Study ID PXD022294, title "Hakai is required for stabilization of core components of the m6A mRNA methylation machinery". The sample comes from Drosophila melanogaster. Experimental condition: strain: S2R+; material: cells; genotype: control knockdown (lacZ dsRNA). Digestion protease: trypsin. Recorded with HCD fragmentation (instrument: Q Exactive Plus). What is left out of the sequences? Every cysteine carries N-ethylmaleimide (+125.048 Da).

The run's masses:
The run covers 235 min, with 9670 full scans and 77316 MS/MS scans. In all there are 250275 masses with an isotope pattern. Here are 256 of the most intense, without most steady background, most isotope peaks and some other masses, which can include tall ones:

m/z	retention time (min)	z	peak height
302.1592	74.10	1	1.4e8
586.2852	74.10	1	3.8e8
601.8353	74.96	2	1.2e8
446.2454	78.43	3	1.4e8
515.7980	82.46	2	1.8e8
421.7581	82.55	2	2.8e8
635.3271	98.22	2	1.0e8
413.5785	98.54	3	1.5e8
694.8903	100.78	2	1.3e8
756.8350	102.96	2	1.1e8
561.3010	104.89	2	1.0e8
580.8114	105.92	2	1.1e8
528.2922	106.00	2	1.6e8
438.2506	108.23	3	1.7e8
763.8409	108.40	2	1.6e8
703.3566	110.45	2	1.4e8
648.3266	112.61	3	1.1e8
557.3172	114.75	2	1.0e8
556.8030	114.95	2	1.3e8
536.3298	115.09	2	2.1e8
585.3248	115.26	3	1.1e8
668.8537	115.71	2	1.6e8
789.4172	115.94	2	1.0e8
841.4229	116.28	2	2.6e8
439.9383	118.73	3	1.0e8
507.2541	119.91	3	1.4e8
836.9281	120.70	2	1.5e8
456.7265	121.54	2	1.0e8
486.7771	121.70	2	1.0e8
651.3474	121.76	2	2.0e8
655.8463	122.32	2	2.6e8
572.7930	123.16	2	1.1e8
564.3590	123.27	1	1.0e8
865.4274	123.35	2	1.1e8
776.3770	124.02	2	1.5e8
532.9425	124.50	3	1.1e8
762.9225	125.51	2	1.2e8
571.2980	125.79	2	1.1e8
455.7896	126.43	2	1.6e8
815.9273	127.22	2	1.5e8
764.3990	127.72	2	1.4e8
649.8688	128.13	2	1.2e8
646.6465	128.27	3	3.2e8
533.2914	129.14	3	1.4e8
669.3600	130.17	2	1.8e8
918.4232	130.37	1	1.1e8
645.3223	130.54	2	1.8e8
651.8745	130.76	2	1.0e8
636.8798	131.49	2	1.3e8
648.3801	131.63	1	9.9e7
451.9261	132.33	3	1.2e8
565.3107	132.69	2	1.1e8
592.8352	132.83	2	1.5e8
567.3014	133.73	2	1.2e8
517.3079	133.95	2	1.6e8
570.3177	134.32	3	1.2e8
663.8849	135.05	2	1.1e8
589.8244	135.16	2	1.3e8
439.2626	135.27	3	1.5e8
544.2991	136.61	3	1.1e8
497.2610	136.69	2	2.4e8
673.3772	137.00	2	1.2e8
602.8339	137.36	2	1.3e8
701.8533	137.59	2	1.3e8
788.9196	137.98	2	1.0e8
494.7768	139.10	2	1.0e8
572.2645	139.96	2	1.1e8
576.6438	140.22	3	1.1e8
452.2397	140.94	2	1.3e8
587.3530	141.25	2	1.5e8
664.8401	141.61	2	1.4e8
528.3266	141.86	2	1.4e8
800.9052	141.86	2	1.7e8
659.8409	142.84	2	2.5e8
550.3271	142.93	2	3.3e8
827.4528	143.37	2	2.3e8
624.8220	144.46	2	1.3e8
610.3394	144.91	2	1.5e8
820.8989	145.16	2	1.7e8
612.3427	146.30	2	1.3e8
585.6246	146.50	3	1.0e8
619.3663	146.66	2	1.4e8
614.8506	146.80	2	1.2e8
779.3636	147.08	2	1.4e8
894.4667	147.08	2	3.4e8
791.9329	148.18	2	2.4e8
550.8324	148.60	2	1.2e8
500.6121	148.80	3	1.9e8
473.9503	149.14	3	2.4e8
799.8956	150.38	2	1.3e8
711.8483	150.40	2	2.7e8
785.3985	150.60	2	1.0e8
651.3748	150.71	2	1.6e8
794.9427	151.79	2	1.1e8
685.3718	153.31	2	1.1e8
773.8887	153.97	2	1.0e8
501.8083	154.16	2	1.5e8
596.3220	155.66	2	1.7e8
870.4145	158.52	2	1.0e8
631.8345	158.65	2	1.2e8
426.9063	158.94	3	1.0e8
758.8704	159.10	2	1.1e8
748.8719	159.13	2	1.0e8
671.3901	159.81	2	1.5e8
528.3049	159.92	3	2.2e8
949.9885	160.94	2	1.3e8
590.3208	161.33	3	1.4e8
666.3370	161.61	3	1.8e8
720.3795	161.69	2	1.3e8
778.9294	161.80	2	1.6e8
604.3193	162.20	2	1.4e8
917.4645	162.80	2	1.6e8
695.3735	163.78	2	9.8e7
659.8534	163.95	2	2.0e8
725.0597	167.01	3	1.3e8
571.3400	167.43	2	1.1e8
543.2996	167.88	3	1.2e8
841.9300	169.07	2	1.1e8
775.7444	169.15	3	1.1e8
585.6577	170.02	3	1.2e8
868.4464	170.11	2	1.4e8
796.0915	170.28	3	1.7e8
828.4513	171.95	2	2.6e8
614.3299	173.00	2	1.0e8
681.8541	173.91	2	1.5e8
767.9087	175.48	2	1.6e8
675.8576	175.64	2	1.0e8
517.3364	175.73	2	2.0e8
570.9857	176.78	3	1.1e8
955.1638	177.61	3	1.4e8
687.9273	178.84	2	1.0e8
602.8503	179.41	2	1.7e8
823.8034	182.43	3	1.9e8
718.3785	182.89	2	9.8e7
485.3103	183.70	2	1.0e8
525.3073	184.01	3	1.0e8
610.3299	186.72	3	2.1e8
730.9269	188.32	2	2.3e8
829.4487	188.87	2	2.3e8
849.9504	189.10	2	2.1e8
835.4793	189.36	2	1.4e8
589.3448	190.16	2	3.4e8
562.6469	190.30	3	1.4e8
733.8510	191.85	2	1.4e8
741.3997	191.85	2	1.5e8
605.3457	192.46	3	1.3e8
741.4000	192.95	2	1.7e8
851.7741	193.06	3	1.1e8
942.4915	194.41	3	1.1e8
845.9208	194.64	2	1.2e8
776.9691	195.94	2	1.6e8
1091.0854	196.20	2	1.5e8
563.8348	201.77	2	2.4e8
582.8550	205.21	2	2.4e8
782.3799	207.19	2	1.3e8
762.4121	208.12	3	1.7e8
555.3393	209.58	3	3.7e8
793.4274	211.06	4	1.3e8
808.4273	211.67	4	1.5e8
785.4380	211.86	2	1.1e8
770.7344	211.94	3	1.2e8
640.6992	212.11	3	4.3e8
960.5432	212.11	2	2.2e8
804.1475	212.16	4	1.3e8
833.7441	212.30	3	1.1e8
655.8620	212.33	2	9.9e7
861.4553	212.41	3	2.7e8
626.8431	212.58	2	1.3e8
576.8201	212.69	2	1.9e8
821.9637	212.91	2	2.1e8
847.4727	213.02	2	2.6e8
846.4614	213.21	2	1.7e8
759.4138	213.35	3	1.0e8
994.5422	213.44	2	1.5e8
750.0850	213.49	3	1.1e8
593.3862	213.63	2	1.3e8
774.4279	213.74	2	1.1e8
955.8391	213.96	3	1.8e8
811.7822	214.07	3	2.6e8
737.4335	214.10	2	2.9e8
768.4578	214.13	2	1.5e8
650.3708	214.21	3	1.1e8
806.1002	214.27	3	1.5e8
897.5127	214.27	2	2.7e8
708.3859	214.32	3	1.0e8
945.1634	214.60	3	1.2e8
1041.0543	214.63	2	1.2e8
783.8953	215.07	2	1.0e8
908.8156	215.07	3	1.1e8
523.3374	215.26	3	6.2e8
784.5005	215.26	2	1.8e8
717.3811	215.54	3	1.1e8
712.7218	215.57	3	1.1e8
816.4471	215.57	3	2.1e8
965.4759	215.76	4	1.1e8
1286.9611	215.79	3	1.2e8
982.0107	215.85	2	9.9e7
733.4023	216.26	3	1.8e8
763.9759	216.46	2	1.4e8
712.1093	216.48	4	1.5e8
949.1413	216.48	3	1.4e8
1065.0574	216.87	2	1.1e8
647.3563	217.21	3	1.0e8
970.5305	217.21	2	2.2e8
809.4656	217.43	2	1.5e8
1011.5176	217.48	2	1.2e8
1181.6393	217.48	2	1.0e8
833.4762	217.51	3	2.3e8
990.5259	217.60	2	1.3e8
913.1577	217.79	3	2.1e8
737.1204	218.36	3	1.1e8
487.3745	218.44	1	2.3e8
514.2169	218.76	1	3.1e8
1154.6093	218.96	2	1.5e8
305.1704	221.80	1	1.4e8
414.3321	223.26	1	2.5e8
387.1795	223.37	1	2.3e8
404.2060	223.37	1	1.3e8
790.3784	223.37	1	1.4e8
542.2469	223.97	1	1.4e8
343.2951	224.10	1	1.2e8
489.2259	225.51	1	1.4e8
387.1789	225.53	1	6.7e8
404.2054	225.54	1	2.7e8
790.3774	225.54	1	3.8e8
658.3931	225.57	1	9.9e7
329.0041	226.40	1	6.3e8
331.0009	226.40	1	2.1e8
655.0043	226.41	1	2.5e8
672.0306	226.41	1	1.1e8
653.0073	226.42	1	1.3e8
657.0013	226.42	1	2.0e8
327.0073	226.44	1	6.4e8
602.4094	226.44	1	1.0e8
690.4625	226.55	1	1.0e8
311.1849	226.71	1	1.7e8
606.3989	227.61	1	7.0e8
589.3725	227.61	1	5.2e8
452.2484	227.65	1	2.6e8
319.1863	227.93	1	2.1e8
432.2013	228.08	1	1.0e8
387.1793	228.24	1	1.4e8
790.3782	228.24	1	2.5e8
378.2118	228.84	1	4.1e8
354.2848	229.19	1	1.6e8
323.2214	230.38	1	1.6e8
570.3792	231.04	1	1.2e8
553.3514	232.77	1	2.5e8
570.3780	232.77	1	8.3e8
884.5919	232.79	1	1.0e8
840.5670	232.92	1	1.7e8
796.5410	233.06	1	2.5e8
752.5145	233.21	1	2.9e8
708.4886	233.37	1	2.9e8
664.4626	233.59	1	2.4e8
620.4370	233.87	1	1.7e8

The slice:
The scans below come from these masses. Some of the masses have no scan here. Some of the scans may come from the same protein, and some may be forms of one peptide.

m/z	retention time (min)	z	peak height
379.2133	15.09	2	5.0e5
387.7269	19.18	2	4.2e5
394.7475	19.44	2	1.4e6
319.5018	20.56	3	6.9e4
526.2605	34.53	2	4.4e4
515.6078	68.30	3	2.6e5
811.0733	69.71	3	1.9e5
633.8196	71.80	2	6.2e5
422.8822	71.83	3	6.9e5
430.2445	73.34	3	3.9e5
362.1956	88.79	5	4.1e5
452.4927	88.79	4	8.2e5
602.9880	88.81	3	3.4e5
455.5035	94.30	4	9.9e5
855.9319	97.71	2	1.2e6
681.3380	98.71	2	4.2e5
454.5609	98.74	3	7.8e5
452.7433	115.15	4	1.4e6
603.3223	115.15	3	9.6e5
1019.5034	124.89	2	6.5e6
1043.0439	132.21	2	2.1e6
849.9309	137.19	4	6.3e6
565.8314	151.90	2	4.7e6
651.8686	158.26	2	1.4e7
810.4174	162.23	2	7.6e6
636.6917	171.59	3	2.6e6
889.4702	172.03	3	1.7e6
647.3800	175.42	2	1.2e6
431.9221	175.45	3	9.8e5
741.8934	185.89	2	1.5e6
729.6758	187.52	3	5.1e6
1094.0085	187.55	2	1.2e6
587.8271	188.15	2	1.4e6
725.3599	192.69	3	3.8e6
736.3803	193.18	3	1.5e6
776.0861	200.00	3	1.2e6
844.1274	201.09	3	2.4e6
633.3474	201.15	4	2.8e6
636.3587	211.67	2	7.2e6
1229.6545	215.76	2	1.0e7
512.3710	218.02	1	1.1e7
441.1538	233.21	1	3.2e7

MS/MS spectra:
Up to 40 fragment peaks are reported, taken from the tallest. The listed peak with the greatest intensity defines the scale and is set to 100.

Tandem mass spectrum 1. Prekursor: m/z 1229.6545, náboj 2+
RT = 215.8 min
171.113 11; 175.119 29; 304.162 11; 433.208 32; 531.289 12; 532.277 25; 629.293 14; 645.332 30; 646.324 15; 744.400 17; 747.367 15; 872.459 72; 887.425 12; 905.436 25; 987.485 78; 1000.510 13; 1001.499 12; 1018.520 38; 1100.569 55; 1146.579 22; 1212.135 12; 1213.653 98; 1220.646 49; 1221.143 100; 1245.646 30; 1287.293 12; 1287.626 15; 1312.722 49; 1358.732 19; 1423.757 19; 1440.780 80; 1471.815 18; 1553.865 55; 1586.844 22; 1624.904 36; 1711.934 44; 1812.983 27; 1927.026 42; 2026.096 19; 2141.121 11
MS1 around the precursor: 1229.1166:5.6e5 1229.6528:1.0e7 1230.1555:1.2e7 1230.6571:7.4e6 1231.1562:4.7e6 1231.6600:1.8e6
Best candidate: no confident match

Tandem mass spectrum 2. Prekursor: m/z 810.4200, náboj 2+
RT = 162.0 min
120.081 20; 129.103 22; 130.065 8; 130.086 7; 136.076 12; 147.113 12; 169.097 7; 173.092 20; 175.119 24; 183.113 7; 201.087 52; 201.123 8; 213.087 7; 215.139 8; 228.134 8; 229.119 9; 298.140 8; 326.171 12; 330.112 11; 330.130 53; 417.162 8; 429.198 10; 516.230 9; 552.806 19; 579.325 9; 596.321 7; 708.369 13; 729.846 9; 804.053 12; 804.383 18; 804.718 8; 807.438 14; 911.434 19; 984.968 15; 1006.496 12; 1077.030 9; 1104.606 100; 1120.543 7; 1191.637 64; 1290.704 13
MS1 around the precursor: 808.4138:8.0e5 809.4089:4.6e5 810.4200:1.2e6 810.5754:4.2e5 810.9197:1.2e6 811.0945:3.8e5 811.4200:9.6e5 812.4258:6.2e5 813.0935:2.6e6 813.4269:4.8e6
Best candidate: AEEVSPSLVEQLYR
Estimated confidence: 99%
Peak assignments: [(175.119, "y1 +R"), (579.325, "y4 +QLY"), (708.369, "y5 +E"), (807.438, "y6 +V"), (1104.606, "y9 +PSL"), (552.806, "y9++"), (1191.637, "y10 +S"), (596.321, "y10++"), (1290.704, "y11 +V"), (201.087, "b2 +AE"), (330.130, "b3 +E"), (429.198, "b4 +V"), (516.230, "b5 +S"), (173.092, "a2"), (183.113, "internal SL-H2O"), (201.123, "internal SL"), (229.119, "internal EV"), (136.076, "Imm-Y")]

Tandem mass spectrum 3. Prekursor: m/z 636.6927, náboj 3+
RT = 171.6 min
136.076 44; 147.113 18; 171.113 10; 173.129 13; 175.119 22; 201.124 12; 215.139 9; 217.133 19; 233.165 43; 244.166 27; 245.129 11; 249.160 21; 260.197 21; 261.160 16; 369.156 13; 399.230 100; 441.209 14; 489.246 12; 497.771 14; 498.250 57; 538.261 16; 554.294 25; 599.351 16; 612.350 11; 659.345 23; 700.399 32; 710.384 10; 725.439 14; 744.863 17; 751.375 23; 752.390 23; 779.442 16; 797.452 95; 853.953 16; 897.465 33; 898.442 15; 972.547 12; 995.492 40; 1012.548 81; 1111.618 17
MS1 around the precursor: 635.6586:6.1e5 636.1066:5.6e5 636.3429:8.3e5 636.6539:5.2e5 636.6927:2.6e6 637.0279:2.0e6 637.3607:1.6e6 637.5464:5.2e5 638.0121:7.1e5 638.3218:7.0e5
Best candidate: LFTIHLTADVPTQNLPK
Estimated confidence: 99%
Peak assignments: [(147.113, "y1 +K"), (244.166, "y2 +P"), (599.351, "y5 +QNL"), (700.399, "y6 +T"), (797.452, "y7 +P"), (399.230, "y7++"), (261.160, "b2 +LF"), (612.350, "b5 +TIH"), (725.439, "b6 +L"), (1012.548, "b9 +TAD"), (1111.618, "b10 +V"), (779.442, "y7-H2O"), (497.771, "b9-H2O++"), (710.384, "b13-H2O++"), (233.165, "a2"), (215.139, "internal TI"), (441.209, "internal PTQN"), (554.294, "internal PTQNL")]

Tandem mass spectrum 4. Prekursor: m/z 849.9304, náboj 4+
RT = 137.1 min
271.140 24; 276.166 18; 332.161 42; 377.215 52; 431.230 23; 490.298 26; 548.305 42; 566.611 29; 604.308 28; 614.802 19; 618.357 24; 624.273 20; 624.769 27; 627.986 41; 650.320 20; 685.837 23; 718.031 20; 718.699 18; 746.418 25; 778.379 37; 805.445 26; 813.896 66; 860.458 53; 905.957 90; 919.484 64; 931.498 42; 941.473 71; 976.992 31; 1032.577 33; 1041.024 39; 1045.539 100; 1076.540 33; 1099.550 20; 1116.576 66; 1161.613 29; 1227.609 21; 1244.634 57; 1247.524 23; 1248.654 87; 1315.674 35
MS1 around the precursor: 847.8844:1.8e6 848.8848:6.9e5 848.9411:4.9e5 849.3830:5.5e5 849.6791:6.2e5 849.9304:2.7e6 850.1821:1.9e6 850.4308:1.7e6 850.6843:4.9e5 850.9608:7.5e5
Best candidate: no peptide assigned

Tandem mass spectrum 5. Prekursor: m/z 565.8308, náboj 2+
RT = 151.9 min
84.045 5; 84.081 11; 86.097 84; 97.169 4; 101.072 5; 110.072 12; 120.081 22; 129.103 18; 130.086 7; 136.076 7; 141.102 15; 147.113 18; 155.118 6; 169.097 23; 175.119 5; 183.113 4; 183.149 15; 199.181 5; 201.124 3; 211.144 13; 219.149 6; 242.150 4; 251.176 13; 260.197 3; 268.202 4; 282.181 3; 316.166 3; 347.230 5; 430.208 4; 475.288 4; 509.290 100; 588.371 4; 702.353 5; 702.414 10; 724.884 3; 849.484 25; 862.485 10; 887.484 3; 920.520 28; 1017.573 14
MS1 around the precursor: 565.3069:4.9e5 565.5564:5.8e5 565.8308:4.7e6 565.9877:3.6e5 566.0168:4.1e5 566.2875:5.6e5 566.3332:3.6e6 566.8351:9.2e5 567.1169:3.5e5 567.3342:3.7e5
Best candidate: IPAFNIQSLK
Estimated confidence: 99%
Peak assignments: [(147.113, "y1 +K"), (260.197, "y2 +L"), (347.230, "y3 +S"), (475.288, "y4 +Q"), (588.371, "y5 +I"), (702.414, "y6 +N"), (849.484, "y7 +F"), (920.520, "y8 +A"), (1017.573, "y9 +P"), (509.290, "y9++"), (211.144, "b2 +IP"), (282.181, "b3 +A"), (129.103, "y1-H2O"), (130.086, "y1-NH3"), (183.149, "a2"), (141.102, "internal PA-CO"), (169.097, "internal PA"), (183.113, "internal SL-H2O"), (201.124, "internal SL"), (242.150, "internal IQ"), (316.166, "internal PAF"), (430.208, "internal PAFN"), (84.045, "Imm-Q-NH3"), (84.081, "Imm-K-NH3"), (86.097, "Imm-L/I"), (101.072, "Imm-Q"), (120.081, "Imm-F")]

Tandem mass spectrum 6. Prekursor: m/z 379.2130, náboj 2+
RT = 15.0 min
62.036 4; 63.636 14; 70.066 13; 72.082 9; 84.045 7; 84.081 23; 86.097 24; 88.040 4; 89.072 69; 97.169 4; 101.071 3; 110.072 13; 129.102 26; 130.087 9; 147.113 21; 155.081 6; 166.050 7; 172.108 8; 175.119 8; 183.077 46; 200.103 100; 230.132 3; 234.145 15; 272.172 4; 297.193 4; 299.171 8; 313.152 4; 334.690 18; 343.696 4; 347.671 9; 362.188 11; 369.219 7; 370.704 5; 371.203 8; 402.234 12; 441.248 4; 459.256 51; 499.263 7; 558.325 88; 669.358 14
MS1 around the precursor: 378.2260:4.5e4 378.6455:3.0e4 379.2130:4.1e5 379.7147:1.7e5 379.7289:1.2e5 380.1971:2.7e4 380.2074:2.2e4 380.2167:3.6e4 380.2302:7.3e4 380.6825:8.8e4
Best candidate: AQVGPASK
Estimated confidence: 99%
Peak assignments: [(147.113, "y1 +K"), (234.145, "y2 +S"), (402.234, "y4 +PA"), (459.256, "y5 +G"), (230.132, "y5++"), (558.325, "y6 +V"), (343.696, "y7++ +Q"), (200.103, "b2 +AQ"), (299.171, "b3 +V"), (129.102, "y1-H2O"), (130.087, "y1-NH3"), (441.248, "y5-H2O"), (669.358, "y7-NH3"), (334.690, "y7-H2O++"), (183.077, "b2-NH3"), (172.108, "a2"), (370.704, "precursor-NH3++"), (155.081, "internal GP"), (313.152, "internal GPAS"), (70.066, "Imm-P"), (72.082, "Imm-V"), (84.045, "Imm-Q-NH3"), (84.081, "Imm-K-NH3"), (101.071, "Imm-Q")]

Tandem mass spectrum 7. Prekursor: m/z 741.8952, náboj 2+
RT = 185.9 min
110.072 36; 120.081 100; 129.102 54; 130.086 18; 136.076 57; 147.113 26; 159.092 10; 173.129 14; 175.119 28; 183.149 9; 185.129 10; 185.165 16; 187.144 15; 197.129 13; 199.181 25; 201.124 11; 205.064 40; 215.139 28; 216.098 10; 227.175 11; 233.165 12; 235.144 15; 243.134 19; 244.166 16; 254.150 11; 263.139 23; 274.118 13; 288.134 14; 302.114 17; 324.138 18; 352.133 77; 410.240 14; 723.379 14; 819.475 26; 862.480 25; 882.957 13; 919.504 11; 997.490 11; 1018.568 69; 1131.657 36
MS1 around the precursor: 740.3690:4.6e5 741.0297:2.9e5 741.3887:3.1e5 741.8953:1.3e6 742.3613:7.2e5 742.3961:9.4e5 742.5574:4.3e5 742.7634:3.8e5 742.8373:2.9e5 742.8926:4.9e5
Best candidate: M[+15.9949]GFIGVNNGFLGLK
Estimated confidence: 90%
Peak assignments: [(147.113, "y1 +K"), (862.480, "y8"), (1018.568, "y10 +GV"), (1131.657, "y11 +I"), (205.064, "b2 +M[+15.9949]G"), (352.133, "b3 +F"), (129.102, "y1-H2O"), (130.086, "y1-NH3"), (288.134, "b3-CH4SO"), (324.138, "a3"), (120.081, "Imm-F")]

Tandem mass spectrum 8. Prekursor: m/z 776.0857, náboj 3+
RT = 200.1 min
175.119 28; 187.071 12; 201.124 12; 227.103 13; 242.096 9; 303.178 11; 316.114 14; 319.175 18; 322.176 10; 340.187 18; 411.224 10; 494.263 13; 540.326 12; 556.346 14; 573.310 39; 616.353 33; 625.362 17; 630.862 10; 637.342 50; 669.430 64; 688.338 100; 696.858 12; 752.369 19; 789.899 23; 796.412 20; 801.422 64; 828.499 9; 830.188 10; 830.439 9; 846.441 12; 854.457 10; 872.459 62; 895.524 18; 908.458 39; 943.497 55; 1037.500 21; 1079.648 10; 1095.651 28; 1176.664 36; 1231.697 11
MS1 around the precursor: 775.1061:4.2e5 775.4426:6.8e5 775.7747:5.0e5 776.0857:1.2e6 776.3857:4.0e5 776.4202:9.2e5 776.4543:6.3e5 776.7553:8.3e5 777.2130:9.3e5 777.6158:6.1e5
Best candidate: [-17.0265]-QLLNKPITLGDIEGVDPDLHR
Estimated confidence: 90%
Peak assignments: [(175.119, "y1 +R"), (637.342, "y5"), (319.175, "y5++"), (752.369, "y6 +D"), (908.458, "y8 +GV"), (1037.500, "y9 +E"), (1176.664, "b11")]

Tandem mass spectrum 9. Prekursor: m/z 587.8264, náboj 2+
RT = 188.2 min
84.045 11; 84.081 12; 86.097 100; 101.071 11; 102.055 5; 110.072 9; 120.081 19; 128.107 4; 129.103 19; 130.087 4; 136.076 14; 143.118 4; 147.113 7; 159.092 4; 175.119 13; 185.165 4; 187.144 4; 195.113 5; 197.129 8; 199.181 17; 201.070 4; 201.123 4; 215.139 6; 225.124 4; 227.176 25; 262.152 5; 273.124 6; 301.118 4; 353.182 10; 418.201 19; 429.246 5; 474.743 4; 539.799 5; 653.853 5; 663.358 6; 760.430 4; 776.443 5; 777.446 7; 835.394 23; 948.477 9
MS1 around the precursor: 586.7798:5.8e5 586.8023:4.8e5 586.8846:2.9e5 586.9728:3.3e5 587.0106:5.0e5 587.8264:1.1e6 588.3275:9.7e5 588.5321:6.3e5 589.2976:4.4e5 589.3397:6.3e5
Best candidate: no confident match

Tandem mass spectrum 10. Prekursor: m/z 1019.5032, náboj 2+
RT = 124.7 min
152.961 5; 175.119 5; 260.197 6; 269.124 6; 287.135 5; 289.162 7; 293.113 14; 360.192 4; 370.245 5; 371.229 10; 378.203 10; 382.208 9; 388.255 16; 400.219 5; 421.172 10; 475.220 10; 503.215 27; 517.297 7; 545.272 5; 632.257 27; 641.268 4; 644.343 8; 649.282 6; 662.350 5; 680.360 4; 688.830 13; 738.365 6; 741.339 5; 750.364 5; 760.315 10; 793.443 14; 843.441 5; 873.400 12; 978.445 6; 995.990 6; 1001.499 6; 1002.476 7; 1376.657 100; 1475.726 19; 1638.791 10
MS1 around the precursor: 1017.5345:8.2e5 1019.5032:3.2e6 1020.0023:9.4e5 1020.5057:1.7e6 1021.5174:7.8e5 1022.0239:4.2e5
Best candidate: GQTLYVPLQQQQSYDGGR
Estimated confidence: 90%
Peak assignments: [(175.119, "y1 +R"), (289.162, "y3 +GG"), (1376.657, "y12"), (688.830, "y12++"), (1475.726, "y13 +V"), (738.365, "y13++"), (1638.791, "y14 +Y"), (287.135, "b3 +GQT"), (400.219, "b4 +L"), (662.350, "b6 +YV"), (269.124, "b3-H2O"), (382.208, "b4-H2O"), (545.272, "b5-H2O"), (644.343, "b6-H2O"), (360.192, "internal YVP"), (378.203, "internal TLY")]

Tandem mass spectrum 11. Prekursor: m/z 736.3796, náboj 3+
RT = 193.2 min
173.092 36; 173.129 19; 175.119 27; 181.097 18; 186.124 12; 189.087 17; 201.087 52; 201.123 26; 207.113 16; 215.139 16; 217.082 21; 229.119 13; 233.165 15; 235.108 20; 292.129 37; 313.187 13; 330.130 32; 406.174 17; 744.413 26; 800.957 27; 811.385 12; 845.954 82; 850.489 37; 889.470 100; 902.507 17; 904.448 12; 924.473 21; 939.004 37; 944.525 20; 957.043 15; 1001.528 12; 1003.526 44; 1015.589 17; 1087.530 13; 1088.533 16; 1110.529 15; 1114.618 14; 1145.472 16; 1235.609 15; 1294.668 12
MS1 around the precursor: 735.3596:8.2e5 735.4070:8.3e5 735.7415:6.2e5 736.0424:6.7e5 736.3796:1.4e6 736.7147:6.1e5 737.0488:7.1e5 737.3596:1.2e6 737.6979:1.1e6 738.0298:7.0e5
Best candidate: AEEVSPSLVEQLYRLESEK as its M+1 isotope
Estimated confidence: 90%
Peak assignments: [(924.473, "y7"), (1294.668, "y10 +EQL"), (845.954, "y14++"), (889.470, "y15++ +S"), (939.004, "y16++ +V"), (1003.526, "y17++ +E"), (201.087, "b2 +AE"), (330.130, "b3 +E"), (173.092, "a2"), (173.129, "internal SL-CO"), (189.087, "internal ES-CO"), (201.123, "internal SL"), (217.082, "internal ES"), (229.119, "internal EV")]

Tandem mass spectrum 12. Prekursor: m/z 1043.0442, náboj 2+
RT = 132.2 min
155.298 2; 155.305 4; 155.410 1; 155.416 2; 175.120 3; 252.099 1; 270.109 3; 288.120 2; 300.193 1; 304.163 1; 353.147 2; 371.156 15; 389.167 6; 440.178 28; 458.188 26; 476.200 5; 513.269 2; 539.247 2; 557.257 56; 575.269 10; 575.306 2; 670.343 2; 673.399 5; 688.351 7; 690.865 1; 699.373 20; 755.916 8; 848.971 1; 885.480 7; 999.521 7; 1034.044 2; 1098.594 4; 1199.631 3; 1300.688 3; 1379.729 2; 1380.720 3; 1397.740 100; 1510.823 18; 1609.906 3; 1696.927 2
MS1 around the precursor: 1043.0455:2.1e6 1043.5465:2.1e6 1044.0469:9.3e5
Best candidate: [+42.0106]-ASSTSVIPTTVNPDLQKER
Estimated confidence: 99%
Peak assignments: [(175.120, "y1 +R"), (304.163, "y2 +E"), (673.399, "y5 +LQK"), (885.480, "y7 +PD"), (999.521, "y8 +N"), (1098.594, "y9 +V"), (1199.631, "y10 +T"), (1300.688, "y11 +T"), (1397.740, "y12 +P"), (699.373, "y12++"), (1510.823, "y13 +I"), (755.916, "y13++"), (1609.906, "y14 +V"), (1696.927, "y15 +S"), (848.971, "y15++"), (288.120, "b3 +[+42.0106]-ASS"), (389.167, "b4 +T"), (476.200, "b5 +S"), (575.269, "b6 +V"), (688.351, "b7 +I"), (1379.729, "y12-H2O"), (1380.720, "y12-NH3"), (690.865, "y12-NH3++"), (270.109, "b3-H2O"), (371.156, "b4-H2O"), (458.188, "b5-H2O"), (557.257, "b6-H2O"), (670.343, "b7-H2O"), (1034.044, "precursor-H2O++"), (300.193, "internal SVI"), (513.269, "internal PTTVN")]

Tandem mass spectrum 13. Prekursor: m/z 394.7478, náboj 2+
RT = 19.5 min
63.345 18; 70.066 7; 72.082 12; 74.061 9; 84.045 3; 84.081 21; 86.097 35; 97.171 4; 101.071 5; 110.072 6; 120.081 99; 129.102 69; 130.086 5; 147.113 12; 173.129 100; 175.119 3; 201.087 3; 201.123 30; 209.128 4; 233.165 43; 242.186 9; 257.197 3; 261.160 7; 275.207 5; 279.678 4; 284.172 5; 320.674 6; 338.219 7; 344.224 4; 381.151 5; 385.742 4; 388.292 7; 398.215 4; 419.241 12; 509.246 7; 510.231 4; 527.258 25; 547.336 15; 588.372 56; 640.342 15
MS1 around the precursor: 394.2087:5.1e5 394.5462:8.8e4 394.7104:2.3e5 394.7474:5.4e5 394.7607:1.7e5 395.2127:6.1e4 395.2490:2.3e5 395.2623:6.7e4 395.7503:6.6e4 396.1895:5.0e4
Best candidate: TVAELKK
Estimated confidence: 99%
Peak assignments: [(147.113, "y1 +K"), (275.207, "y2 +K"), (388.292, "y3 +L"), (588.372, "y5 +AE"), (344.224, "y6++ +V"), (201.123, "b2 +TV"), (129.102, "y1-H2O"), (130.086, "y1-NH3"), (257.197, "y2-H2O"), (74.061, "a1"), (173.129, "a2"), (385.742, "precursor-H2O++"), (201.087, "internal AE"), (242.186, "internal LK"), (72.082, "Imm-V"), (84.045, "Imm-E-H2O"), (84.081, "Imm-K-NH3"), (86.097, "Imm-L/I")]

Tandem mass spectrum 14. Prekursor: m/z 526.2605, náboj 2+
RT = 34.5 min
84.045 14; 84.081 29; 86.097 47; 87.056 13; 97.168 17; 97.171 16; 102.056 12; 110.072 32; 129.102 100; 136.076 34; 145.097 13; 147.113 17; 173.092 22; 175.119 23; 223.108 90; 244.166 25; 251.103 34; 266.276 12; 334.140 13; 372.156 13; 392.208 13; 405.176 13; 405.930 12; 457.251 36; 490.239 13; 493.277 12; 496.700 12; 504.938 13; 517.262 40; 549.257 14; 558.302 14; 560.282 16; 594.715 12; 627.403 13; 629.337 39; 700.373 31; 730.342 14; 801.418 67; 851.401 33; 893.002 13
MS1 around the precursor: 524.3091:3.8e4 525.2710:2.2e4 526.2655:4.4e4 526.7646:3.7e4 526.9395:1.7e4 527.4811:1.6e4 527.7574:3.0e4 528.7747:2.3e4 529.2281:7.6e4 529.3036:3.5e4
Best candidate: SYTAATPGQR
Estimated confidence: 99%
Peak assignments: [(175.119, "y1 +R"), (457.251, "y4 +PGQ"), (558.302, "y5 +T"), (629.337, "y6 +A"), (700.373, "y7 +A"), (801.418, "y8 +T"), (251.103, "b2 +SY"), (392.208, "y8-H2O++"), (334.140, "b3-H2O"), (405.176, "b4-H2O"), (223.108, "a2"), (517.262, "precursor-H2O++"), (145.097, "internal TA-CO"), (173.092, "internal TA"), (84.045, "Imm-Q-NH3"), (136.076, "Imm-Y")]

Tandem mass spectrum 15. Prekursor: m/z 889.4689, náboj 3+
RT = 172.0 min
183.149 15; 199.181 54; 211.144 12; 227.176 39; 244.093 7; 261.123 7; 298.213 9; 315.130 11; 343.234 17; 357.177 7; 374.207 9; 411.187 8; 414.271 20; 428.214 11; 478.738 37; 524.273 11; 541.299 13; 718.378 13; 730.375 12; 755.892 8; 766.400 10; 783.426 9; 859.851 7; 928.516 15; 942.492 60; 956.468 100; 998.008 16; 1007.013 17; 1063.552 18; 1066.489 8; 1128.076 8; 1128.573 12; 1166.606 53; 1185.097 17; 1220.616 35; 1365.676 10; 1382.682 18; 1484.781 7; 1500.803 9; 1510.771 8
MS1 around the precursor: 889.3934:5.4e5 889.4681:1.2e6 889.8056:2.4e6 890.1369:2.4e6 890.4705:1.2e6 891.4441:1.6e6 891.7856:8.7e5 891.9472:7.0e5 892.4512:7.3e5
Best candidate: LLANELEPYIKSEPIPESNDAPVK
Estimated confidence: 99%
Peak assignments: [(343.234, "y3 +PVK"), (414.271, "y4 +A"), (730.375, "y7 +SND"), (956.468, "y9 +PE"), (478.738, "y9++"), (1166.606, "y11 +PI"), (1382.682, "y13 +SE"), (1510.771, "y14 +K"), (755.892, "y14++"), (942.492, "y17++ +PYI"), (1007.013, "y18++ +E"), (1063.552, "y19++ +L"), (1128.076, "y20++ +E"), (1185.097, "y21++ +N"), (1220.616, "y22++ +A"), (227.176, "b2 +LL"), (298.213, "b3 +A"), (541.299, "b5 +NE"), (783.426, "b7 +LE"), (1500.803, "b13"), (357.177, "y7-NH3++"), (998.008, "y18-H2O++"), (524.273, "b5-NH3"), (766.400, "b7-NH3"), (199.181, "a2"), (183.149, "internal PI-CO"), (211.144, "internal PI"), (244.093, "internal NE"), (261.123, "internal PY"), (315.130, "internal ANE"), (374.207, "internal PYI"), (428.214, "internal LANE"), (718.378, "internal PYIKSE"), (1128.573, "y20++ isotope")]

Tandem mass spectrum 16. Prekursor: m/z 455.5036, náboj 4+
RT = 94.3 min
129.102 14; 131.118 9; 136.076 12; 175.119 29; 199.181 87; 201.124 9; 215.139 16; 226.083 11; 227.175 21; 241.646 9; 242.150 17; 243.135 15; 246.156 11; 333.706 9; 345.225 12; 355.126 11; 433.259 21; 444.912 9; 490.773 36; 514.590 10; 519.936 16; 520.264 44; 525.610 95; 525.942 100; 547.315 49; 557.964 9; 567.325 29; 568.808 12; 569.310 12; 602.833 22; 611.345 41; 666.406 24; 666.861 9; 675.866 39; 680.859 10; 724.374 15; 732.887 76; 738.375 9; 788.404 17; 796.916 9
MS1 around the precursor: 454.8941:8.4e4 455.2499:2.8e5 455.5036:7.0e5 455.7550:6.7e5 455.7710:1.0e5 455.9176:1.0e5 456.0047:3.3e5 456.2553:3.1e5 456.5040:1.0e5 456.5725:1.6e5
Best candidate: LLQNEQIDRLNHVAR
Estimated confidence: 99%
Peak assignments: [(175.119, "y1 +R"), (246.156, "y2 +A"), (345.225, "y3 +V"), (241.646, "y4++ +H"), (433.259, "y7++ +RLN"), (490.773, "y8++ +D"), (547.315, "y9++ +I"), (611.345, "y10++ +Q"), (675.866, "y11++ +E"), (732.887, "y12++ +N"), (796.916, "y13++ +Q"), (569.310, "y14+++ +L"), (227.175, "b2 +LL"), (602.833, "y10-NH3++"), (666.861, "y11-H2O++"), (724.374, "y12-NH3++"), (788.404, "y13-NH3++"), (199.181, "a2"), (242.150, "internal LQ")]

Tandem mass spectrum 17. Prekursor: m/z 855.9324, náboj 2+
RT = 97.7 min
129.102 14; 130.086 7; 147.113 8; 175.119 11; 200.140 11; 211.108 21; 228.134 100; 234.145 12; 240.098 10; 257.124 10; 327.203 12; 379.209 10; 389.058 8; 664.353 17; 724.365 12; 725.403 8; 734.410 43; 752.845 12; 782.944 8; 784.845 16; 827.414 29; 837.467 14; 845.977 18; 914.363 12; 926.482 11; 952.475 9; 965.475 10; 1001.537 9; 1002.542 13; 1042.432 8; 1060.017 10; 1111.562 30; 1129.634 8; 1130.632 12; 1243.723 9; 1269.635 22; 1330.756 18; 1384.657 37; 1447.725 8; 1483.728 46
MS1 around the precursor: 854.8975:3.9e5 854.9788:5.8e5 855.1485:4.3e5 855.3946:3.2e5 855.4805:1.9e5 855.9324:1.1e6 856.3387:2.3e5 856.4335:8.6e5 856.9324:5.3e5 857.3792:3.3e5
Best candidate: VQVDGTGQVYSTEISK
Estimated confidence: 99%
Peak assignments: [(147.113, "y1 +K"), (234.145, "y2 +S"), (664.353, "y6"), (827.414, "y7 +Y"), (926.482, "y8 +V"), (1111.562, "y10 +GQ"), (1269.635, "y12 +GT"), (1384.657, "y13 +D"), (1483.728, "y14 +V"), (228.134, "b2 +VQ"), (327.203, "b3 +V"), (129.102, "y1-H2O"), (130.086, "y1-NH3"), (211.108, "b2-NH3"), (200.140, "a2")]

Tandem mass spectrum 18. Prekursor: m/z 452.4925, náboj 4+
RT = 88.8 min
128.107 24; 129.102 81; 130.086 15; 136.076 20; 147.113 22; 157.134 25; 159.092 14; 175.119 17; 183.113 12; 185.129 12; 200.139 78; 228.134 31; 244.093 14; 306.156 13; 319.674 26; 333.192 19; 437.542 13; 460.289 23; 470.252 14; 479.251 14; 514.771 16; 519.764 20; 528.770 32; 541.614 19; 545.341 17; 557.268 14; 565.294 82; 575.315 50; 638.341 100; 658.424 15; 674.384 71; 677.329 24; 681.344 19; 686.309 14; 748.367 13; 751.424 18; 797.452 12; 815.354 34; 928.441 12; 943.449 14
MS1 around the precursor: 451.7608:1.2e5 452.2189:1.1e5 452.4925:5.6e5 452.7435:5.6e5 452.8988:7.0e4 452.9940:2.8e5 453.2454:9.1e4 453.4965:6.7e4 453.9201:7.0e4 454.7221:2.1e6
Best candidate: LADRVDEEKLPAHWK
Estimated confidence: 99%
Peak assignments: [(147.113, "y1 +K"), (333.192, "y2 +W"), (470.252, "y3 +H"), (638.341, "y5 +PA"), (319.674, "y5++"), (751.424, "y6 +L"), (541.614, "y13+++"), (565.294, "y14+++ +A"), (185.129, "b2 +LA"), (928.441, "b8"), (528.770, "b9++ +K"), (129.102, "y1-H2O"), (130.086, "y1-NH3"), (519.764, "b9-H2O++"), (157.134, "a2"), (306.156, "internal PAH"), (159.092, "Imm-W")]

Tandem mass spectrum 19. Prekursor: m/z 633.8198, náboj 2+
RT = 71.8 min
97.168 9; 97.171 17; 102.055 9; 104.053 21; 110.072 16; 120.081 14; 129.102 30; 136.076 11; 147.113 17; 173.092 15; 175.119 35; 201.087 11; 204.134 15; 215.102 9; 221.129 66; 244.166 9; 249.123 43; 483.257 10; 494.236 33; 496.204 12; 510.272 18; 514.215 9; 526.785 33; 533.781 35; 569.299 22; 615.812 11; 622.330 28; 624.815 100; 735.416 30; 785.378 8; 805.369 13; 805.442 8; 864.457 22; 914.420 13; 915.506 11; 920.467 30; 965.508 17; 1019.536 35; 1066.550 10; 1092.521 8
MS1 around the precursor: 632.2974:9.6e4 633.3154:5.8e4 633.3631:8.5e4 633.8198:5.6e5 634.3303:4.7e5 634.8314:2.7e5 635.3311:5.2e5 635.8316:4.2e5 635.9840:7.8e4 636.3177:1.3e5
Best candidate: EATTELKGFDR
Estimated confidence: 99%
Peak assignments: [(175.119, "y1 +R"), (494.236, "y4 +GFD"), (622.330, "y5 +K"), (735.416, "y6 +L"), (864.457, "y7 +E"), (965.508, "y8 +T"), (483.257, "y8++"), (1066.550, "y9 +T"), (533.781, "y9++"), (569.299, "y10++ +A"), (201.087, "b2 +EA"), (1092.521, "b10"), (514.215, "b5-H2O"), (102.055, "a1"), (173.092, "a2"), (624.815, "precursor-H2O++"), (120.081, "Imm-F")]

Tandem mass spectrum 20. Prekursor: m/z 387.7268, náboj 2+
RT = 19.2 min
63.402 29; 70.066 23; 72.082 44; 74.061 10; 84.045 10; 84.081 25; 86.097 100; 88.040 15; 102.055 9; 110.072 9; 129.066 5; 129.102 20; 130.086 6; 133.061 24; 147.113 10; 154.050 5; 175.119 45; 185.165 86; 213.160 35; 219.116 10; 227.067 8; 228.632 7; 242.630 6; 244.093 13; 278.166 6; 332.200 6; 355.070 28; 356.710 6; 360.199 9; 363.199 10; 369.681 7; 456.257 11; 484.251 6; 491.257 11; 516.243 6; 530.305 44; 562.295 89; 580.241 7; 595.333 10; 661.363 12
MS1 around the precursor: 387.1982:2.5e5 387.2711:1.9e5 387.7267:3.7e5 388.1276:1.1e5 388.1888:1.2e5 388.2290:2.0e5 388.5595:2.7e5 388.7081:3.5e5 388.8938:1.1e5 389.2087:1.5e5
Best candidate: LVAQTSR
Estimated confidence: 98%
Peak assignments: [(175.119, "y1 +R"), (363.199, "y3 +TS"), (491.257, "y4 +Q"), (562.295, "y5 +A"), (661.363, "y6 +V"), (213.160, "b2 +LV"), (185.165, "a2"), (72.082, "Imm-V"), (74.061, "Imm-T"), (84.045, "Imm-Q-NH3"), (86.097, "Imm-L/I")]

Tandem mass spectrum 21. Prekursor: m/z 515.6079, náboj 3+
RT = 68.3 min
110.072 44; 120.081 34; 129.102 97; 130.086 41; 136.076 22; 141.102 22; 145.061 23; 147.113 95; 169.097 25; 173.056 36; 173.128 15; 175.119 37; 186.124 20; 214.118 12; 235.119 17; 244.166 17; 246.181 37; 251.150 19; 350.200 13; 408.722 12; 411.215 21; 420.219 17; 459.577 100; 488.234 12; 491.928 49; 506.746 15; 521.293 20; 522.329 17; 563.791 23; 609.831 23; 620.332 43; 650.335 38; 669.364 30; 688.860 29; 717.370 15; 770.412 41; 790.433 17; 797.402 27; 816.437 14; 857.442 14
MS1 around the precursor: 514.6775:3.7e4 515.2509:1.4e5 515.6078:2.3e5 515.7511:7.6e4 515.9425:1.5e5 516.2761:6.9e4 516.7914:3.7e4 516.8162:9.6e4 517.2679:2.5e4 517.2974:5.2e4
Best candidate: APHLSNKFESSSIK
Estimated confidence: 99%
Peak assignments: [(147.113, "y1 +K"), (521.293, "y5"), (650.335, "y6 +E"), (797.402, "y7 +F"), (563.791, "y10++ +SNK"), (620.332, "y11++ +L"), (688.860, "y12++ +H"), (459.577, "y12+++"), (491.928, "y13+++ +P"), (169.097, "b2 +AP"), (129.102, "y1-H2O"), (130.086, "y1-NH3"), (141.102, "a2"), (110.072, "Imm-H"), (120.081, "Imm-F")]
Apparently also in the isolation window: DGSTM[+15.9949]YLVK (2+), giving b2 173.056, y2 246.181, y4 522.329, y5 669.364, y6 770.412, y7 857.442

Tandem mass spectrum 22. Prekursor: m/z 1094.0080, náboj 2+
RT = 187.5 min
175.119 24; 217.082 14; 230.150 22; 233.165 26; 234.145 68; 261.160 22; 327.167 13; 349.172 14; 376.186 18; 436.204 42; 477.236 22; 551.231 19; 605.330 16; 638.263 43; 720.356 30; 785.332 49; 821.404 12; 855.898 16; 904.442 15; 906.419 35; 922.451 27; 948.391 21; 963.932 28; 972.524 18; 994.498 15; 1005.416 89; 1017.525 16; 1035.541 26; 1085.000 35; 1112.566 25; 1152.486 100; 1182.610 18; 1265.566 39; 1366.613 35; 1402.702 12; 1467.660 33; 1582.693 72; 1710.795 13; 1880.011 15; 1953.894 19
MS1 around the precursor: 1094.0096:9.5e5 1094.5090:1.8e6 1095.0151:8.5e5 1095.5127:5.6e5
Best candidate: FLDTKDTTLFGYFSDSDSK
Estimated confidence: 99%
Peak assignments: [(234.145, "y2 +SK"), (349.172, "y3 +D"), (436.204, "y4 +S"), (551.231, "y5 +D"), (638.263, "y6 +S"), (785.332, "y7 +F"), (948.391, "y8 +Y"), (1005.416, "y9 +G"), (1152.486, "y10 +F"), (1265.566, "y11 +L"), (1366.613, "y12 +T"), (1467.660, "y13 +T"), (1582.693, "y14 +D"), (1710.795, "y15 +K"), (855.898, "y15++"), (906.419, "y16++ +T"), (963.932, "y17++ +D"), (261.160, "b2 +FL"), (376.186, "b3 +D"), (477.236, "b4 +T"), (605.330, "b5 +K"), (720.356, "b6 +D"), (821.404, "b7 +T"), (922.451, "b8 +T"), (1035.541, "b9 +L"), (1182.610, "b10 +F"), (1402.702, "b12 +GY"), (1953.894, "b17"), (904.442, "b8-H2O"), (1017.525, "b9-H2O"), (233.165, "a2"), (1085.000, "precursor-H2O++"), (217.082, "internal DT"), (230.150, "internal TK")]

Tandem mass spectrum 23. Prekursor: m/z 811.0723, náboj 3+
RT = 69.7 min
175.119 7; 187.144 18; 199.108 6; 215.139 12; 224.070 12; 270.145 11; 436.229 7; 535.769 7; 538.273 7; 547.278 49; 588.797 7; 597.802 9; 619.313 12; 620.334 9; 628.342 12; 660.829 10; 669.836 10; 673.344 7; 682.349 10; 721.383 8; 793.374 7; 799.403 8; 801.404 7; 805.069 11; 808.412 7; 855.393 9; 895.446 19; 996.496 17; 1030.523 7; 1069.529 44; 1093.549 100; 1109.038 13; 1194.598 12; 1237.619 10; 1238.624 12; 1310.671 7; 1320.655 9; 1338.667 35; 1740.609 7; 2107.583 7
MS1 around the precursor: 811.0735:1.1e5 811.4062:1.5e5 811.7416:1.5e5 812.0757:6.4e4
Best candidate: TLEQRPTNEPATPTSSTTSASVR
Estimated confidence: 99%
Peak assignments: [(175.119, "y1 +R"), (620.334, "y6"), (721.383, "y7 +T"), (808.412, "y8 +S"), (895.446, "y9 +S"), (996.496, "y10 +T"), (1093.549, "y11 +P"), (547.278, "y11++"), (1194.598, "y12 +T"), (597.802, "y12++"), (1109.038, "y21++"), (215.139, "b2 +TL"), (628.342, "b5 +EQR"), (1069.529, "b9"), (1237.619, "b11 +PA"), (619.313, "b11++"), (1338.667, "b12 +T"), (669.836, "b12++"), (538.273, "y11-H2O++"), (588.797, "y12-H2O++"), (1320.655, "b12-H2O"), (660.829, "b12-H2O++"), (187.144, "a2"), (1310.671, "a12"), (805.069, "precursor-H2O+++"), (199.108, "internal PT"), (270.145, "internal PAT"), (1238.624, "b11 isotope")]

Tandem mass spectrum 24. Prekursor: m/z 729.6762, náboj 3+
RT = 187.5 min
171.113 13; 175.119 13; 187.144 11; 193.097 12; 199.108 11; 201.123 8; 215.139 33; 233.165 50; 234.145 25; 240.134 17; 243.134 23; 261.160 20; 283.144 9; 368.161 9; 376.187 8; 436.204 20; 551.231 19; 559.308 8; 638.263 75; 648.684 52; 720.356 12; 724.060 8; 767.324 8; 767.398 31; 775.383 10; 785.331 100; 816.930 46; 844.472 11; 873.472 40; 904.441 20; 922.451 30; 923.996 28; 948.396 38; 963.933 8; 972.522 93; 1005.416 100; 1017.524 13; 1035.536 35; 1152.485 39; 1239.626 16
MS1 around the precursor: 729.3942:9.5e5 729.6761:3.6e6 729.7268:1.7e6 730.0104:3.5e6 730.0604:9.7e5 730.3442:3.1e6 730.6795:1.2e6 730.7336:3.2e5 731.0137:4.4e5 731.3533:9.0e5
Same neutral mass as scan 22, in a different charge state and at about the same time. Recurring here: that scan's y4, y5, y6, y7, y8, y9, y10 and y17++.
Best candidate: FLDTKDTTLFGYFSDSDSK
Estimated confidence: 99%
Peak assignments: [(234.145, "y2 +SK"), (436.204, "y4 +SD"), (551.231, "y5 +D"), (638.263, "y6 +S"), (785.331, "y7 +F"), (948.396, "y8 +Y"), (1005.416, "y9 +G"), (1152.485, "y10 +F"), (963.933, "y17++"), (261.160, "b2 +FL"), (376.187, "b3 +D"), (720.356, "b6 +TKD"), (922.451, "b8 +TT"), (1035.536, "b9 +L"), (1239.626, "b11 +FG"), (775.383, "b13++ +YF"), (767.324, "y7-H2O"), (904.441, "b8-H2O"), (1017.524, "b9-H2O"), (233.165, "a2"), (187.144, "internal TL-CO"), (215.139, "internal TL"), (368.161, "internal FGY")]

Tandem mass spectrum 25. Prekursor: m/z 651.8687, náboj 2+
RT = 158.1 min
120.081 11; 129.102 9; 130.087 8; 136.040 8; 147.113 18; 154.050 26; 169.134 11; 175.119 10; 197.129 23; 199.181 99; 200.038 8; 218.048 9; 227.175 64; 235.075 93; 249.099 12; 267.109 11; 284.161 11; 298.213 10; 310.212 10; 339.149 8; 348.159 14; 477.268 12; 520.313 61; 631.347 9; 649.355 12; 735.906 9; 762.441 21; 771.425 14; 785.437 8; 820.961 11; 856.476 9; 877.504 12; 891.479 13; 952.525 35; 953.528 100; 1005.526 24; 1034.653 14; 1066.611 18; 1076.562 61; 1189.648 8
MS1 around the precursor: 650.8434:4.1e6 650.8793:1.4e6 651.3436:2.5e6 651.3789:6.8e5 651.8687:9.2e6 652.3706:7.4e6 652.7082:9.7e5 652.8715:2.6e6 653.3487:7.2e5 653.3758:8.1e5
Against scan 15, this peptide measures about 1363.66 Da lighter. The peaks in common include that scan's b2 and b3. Shifted by that mass: that scan's y14 to 147.113 (y1 here).
Best candidate: LLANELEPYIK
Estimated confidence: 99%
Peak assignments: [(147.113, "y1 +K"), (520.313, "y4 +PYI"), (649.355, "y5 +E"), (762.441, "y6 +L"), (891.479, "y7 +E"), (1005.526, "y8 +N"), (1076.562, "y9 +A"), (1189.648, "y10 +L"), (227.175, "b2 +LL"), (298.213, "b3 +A"), (129.102, "y1-H2O"), (130.087, "y1-NH3"), (631.347, "y5-H2O"), (199.181, "a2")]

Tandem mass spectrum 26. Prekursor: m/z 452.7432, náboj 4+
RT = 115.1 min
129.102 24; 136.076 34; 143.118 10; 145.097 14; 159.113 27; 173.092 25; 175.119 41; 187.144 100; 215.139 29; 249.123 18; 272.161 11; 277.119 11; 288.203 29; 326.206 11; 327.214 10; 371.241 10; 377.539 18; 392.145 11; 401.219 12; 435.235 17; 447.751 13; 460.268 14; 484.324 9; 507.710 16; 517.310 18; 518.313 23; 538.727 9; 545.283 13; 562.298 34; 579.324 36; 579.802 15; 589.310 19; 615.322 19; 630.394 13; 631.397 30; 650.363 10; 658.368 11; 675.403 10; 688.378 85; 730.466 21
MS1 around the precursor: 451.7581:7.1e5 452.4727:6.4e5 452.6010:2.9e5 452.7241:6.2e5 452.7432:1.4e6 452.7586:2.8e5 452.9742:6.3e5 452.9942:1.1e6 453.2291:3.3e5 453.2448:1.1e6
Best candidate: FEDKKLHM[+15.9949]LAQYIR
Estimated confidence: 85%
Peak assignments: [(175.119, "y1 +R"), (288.203, "y2 +I"), (579.324, "y4 +QY"), (650.363, "y5 +A"), (277.119, "b2 +FE"), (392.145, "b3 +D"), (579.802, "b9++"), (615.322, "b10++ +A"), (545.283, "b13+++ +QYI"), (562.298, "y4-NH3"), (249.123, "a2"), (136.076, "Imm-Y")]

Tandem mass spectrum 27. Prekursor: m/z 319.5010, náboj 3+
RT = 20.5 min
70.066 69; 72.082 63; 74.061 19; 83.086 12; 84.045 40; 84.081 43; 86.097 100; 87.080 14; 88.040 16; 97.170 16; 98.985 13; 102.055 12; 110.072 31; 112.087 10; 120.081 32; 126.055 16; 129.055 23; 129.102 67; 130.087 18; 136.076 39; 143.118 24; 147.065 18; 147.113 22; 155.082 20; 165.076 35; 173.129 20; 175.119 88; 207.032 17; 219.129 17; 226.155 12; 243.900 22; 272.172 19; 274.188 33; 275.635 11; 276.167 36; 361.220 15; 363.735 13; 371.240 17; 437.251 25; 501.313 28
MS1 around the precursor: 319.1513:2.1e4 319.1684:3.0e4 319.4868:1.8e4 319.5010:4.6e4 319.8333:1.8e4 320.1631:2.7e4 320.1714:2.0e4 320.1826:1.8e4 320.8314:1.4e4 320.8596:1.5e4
Best candidate: none found

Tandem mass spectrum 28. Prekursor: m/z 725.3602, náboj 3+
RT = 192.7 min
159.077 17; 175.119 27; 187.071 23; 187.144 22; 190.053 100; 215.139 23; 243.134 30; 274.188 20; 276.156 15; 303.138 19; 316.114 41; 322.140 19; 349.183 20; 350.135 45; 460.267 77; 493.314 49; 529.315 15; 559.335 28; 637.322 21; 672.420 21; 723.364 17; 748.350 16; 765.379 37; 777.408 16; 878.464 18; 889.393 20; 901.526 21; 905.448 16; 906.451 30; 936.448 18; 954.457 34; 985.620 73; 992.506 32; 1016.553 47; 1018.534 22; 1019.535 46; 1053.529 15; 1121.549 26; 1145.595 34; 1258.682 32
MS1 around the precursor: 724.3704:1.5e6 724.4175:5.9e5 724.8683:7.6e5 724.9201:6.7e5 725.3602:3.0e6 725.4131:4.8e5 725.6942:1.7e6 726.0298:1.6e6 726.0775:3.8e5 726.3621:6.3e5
Best candidate: YALKDEFSVENLQDFVEK
Estimated confidence: 90%
Peak assignments: [(276.156, "y2 +EK"), (637.322, "y5 +DFV"), (765.379, "y6 +Q"), (878.464, "y7 +L"), (992.506, "y8 +N"), (1121.549, "y9 +E"), (954.457, "b8"), (1053.529, "b9 +V"), (748.350, "y6-NH3"), (936.448, "b8-H2O")]

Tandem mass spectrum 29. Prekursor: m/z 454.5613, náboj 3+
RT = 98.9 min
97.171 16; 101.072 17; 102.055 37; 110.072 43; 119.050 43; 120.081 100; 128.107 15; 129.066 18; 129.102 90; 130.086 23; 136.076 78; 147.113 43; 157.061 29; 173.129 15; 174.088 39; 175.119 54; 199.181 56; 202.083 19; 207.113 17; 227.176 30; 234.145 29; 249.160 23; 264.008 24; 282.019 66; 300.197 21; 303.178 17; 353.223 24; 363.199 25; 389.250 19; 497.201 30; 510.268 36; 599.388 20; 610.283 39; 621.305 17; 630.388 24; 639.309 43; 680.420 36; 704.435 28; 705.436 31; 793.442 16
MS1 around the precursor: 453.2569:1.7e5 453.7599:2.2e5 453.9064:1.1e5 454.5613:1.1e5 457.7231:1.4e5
Best candidate: THEEIIEFSTR
Estimated confidence: 99%
Peak assignments: [(175.119, "y1 +R"), (363.199, "y3 +ST"), (510.268, "y4 +F"), (639.309, "y5 +E"), (497.201, "b4"), (610.283, "b5 +I"), (621.305, "y5-H2O"), (102.055, "Imm-E"), (110.072, "Imm-H"), (120.081, "Imm-F")]

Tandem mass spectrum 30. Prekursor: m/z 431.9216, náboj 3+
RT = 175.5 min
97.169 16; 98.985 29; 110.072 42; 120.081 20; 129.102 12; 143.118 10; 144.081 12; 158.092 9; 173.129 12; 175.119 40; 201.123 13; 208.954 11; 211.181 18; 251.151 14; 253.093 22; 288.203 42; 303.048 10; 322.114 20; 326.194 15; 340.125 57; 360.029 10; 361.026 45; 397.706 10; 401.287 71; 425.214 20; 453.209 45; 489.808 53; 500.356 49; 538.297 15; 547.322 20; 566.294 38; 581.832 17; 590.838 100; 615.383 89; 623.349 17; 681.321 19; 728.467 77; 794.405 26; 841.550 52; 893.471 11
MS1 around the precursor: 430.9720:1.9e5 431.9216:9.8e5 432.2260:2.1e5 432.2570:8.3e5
Best candidate: LSDHLIDVLLR
Estimated confidence: 99%
Peak assignments: [(175.119, "y1 +R"), (288.203, "y2 +L"), (401.287, "y3 +L"), (500.356, "y4 +V"), (615.383, "y5 +D"), (728.467, "y6 +I"), (841.550, "y7 +L"), (489.808, "y8++ +H"), (547.322, "y9++ +D"), (590.838, "y10++ +S"), (201.123, "b2 +LS"), (453.209, "b4 +DH"), (566.294, "b5 +L"), (794.405, "b7 +ID"), (397.706, "b7++"), (893.471, "b8 +V"), (158.092, "y1-NH3"), (581.832, "y10-H2O++"), (173.129, "a2"), (425.214, "a4"), (538.297, "a5"), (251.151, "internal HL"), (253.093, "internal DH"), (322.114, "internal SDH-H2O"), (340.125, "internal SDH"), (110.072, "Imm-H")]

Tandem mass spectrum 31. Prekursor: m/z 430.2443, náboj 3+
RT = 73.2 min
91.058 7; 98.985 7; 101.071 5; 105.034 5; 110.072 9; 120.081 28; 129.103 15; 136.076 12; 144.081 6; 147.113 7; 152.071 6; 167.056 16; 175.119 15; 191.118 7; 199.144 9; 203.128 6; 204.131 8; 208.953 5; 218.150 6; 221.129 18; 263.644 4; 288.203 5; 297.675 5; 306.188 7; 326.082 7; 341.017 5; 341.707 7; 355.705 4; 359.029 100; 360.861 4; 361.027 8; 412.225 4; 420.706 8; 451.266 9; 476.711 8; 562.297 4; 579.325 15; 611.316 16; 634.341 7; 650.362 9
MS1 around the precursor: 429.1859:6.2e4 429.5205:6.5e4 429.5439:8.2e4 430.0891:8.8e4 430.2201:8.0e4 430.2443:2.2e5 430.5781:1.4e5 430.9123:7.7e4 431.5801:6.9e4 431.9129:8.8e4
Against scan 26, the neutral mass is about 519.23 Da lighter. Shared peaks include scan 26's y1, y2, y4 and y5. Shifted by that mass, divided by the ion's charge: scan 26's b10++ to 355.705 (b6++ here).
Best candidate: KLHM[+15.9949]LAQYIR
Estimated confidence: 99%
Peak assignments: [(175.119, "y1 +R"), (288.203, "y2 +I"), (451.266, "y3 +Y"), (579.325, "y4 +Q"), (650.362, "y5 +A"), (263.644, "b4++"), (355.705, "b6++ +LA"), (562.297, "y4-NH3"), (101.071, "Imm-Q"), (110.072, "Imm-H"), (136.076, "Imm-Y")]

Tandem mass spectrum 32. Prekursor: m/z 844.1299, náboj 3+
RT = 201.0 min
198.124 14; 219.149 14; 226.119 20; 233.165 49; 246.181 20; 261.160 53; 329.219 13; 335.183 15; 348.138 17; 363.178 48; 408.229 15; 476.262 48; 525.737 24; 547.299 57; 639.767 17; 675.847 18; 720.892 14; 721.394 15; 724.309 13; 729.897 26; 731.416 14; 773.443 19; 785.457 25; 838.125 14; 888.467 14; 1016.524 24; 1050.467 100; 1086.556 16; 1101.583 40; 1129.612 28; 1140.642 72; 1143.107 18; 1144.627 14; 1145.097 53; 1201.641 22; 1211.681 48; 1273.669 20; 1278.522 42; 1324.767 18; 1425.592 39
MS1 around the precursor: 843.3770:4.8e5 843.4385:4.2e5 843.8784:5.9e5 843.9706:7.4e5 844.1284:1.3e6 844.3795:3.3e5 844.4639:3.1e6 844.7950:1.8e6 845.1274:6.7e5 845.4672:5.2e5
Best candidate: KLSPIYEELAEKLQDEDVAIVK
Estimated confidence: 99%
Peak assignments: [(246.181, "y2 +VK"), (773.443, "y7"), (888.467, "y8 +D"), (1016.524, "y9 +Q"), (1129.612, "y10 +L"), (1101.583, "y19++"), (1145.097, "y20++ +S"), (1201.641, "y21++ +L"), (329.219, "b3 +KLS"), (1144.627, "b10"), (1273.669, "b11 +E"), (1086.556, "b19++"), (1143.107, "b20++ +I"), (838.125, "precursor-H2O+++")]

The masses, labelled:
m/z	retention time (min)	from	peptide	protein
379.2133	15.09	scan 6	AQVGPASK	ERp60
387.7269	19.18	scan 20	LVAQTSR	LD22456p (Q9W4P0)
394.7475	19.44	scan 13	TVAELKK	ERp60
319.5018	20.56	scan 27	unassigned	-
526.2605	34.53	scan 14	SYTAATPGQR	Smurf
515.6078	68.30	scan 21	APHLSNKFESSSIK	ERp60
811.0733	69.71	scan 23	TLEQRPTNEPATPTSSTTSASVR	Smurf
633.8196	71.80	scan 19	EATTELKGFDR	ERp60
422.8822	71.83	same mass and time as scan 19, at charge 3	EATTELKGFDR	ERp60
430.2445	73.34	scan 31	KLHM[+15.9949]LAQYIR	LD22456p (Q9W4P0)
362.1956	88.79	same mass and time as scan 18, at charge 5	LADRVDEEKLPAHWK	LD22456p (Q9W4P0)
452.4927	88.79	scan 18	LADRVDEEKLPAHWK	LD22456p (Q9W4P0)
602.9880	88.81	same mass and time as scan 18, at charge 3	LADRVDEEKLPAHWK	LD22456p (Q9W4P0)
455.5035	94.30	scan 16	LLQNEQIDRLNHVAR	LD22456p (Q9W4P0)
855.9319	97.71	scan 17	VQVDGTGQVYSTEISK	Smurf
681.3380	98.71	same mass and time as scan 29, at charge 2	THEEIIEFSTR	Acox57D-p
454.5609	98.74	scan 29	THEEIIEFSTR	Acox57D-p
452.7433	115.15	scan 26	FEDKKLHM[+15.9949]LAQYIR	LD22456p (Q9W4P0)
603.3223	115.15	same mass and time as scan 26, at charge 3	FEDKKLHM[+15.9949]LAQYIR	LD22456p (Q9W4P0)
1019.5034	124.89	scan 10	GQTLYVPLQQQQSYDGGR	LD22456p (Q9W4P0)
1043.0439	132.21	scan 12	[+42.0106]-ASSTSVIPTTVNPDLQKER	Acox57D-p
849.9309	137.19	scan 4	unassigned	-
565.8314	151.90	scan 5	IPAFNIQSLK	Smurf
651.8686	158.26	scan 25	LLANELEPYIK	ERp60
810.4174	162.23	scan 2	AEEVSPSLVEQLYR	LD22456p (Q9W4P0)
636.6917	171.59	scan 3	LFTIHLTADVPTQNLPK	Smurf
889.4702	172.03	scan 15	LLANELEPYIKSEPIPESNDAPVK	ERp60
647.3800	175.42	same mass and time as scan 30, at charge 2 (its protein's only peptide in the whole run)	LSDHLIDVLLR	Alg-2 (rests on one peptide)
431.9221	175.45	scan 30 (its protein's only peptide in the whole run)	LSDHLIDVLLR	Alg-2 (rests on one peptide)
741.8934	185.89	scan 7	M[+15.9949]GFIGVNNGFLGLK	Acox57D-p
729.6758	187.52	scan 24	FLDTKDTTLFGYFSDSDSK	ERp60
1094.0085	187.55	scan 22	FLDTKDTTLFGYFSDSDSK	ERp60
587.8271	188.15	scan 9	unassigned	-
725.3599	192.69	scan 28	YALKDEFSVENLQDFVEK	ERp60
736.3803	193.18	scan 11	AEEVSPSLVEQLYRLESEK as its M+1 isotope	LD22456p (Q9W4P0)
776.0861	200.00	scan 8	[-17.0265]-QLLNKPITLGDIEGVDPDLHR	Smurf
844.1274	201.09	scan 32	KLSPIYEELAEKLQDEDVAIVK	ERp60
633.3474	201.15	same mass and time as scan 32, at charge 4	KLSPIYEELAEKLQDEDVAIVK	ERp60
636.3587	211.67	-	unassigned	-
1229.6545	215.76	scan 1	unassigned	-
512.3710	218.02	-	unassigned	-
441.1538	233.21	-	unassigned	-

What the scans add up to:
- Scans 2, 10, 11, 16, 18, 20, 26 and 31: 8 peptides of LD22456p (Dmel\CG2938, Q9W4P0). These scans cover residues 185-217, 259-265, 270-299 and 397-414 of its 862 residues.
- Scans 3, 5, 8, 14, 17 and 23: 6 peptides of E3 ubiquitin-protein ligase Smurf1 (Smurf, Q9V853). These scans cover residues 40-55, 98-107, 302-324, 447-456, 820-840 and 1009-1025 of its 1061 residues.
- Scans 6, 13, 15, 19, 21, 22, 24, 25, 28 and 32: 9 peptides of Protein disulfide-isomerase (ERp60, Q3YMU0). These scans cover residues 128-135, 139-164, 205-218, 326-367, 399-420 and 470-480 of its 489 residues.
- Scans 7, 12 and 29: 3 peptides of Acyl-coenzyme A oxidase (Acox57D-p, Q7K0I0). These scans cover residues 2-20, 67-77 and 250-263 of its 677 residues.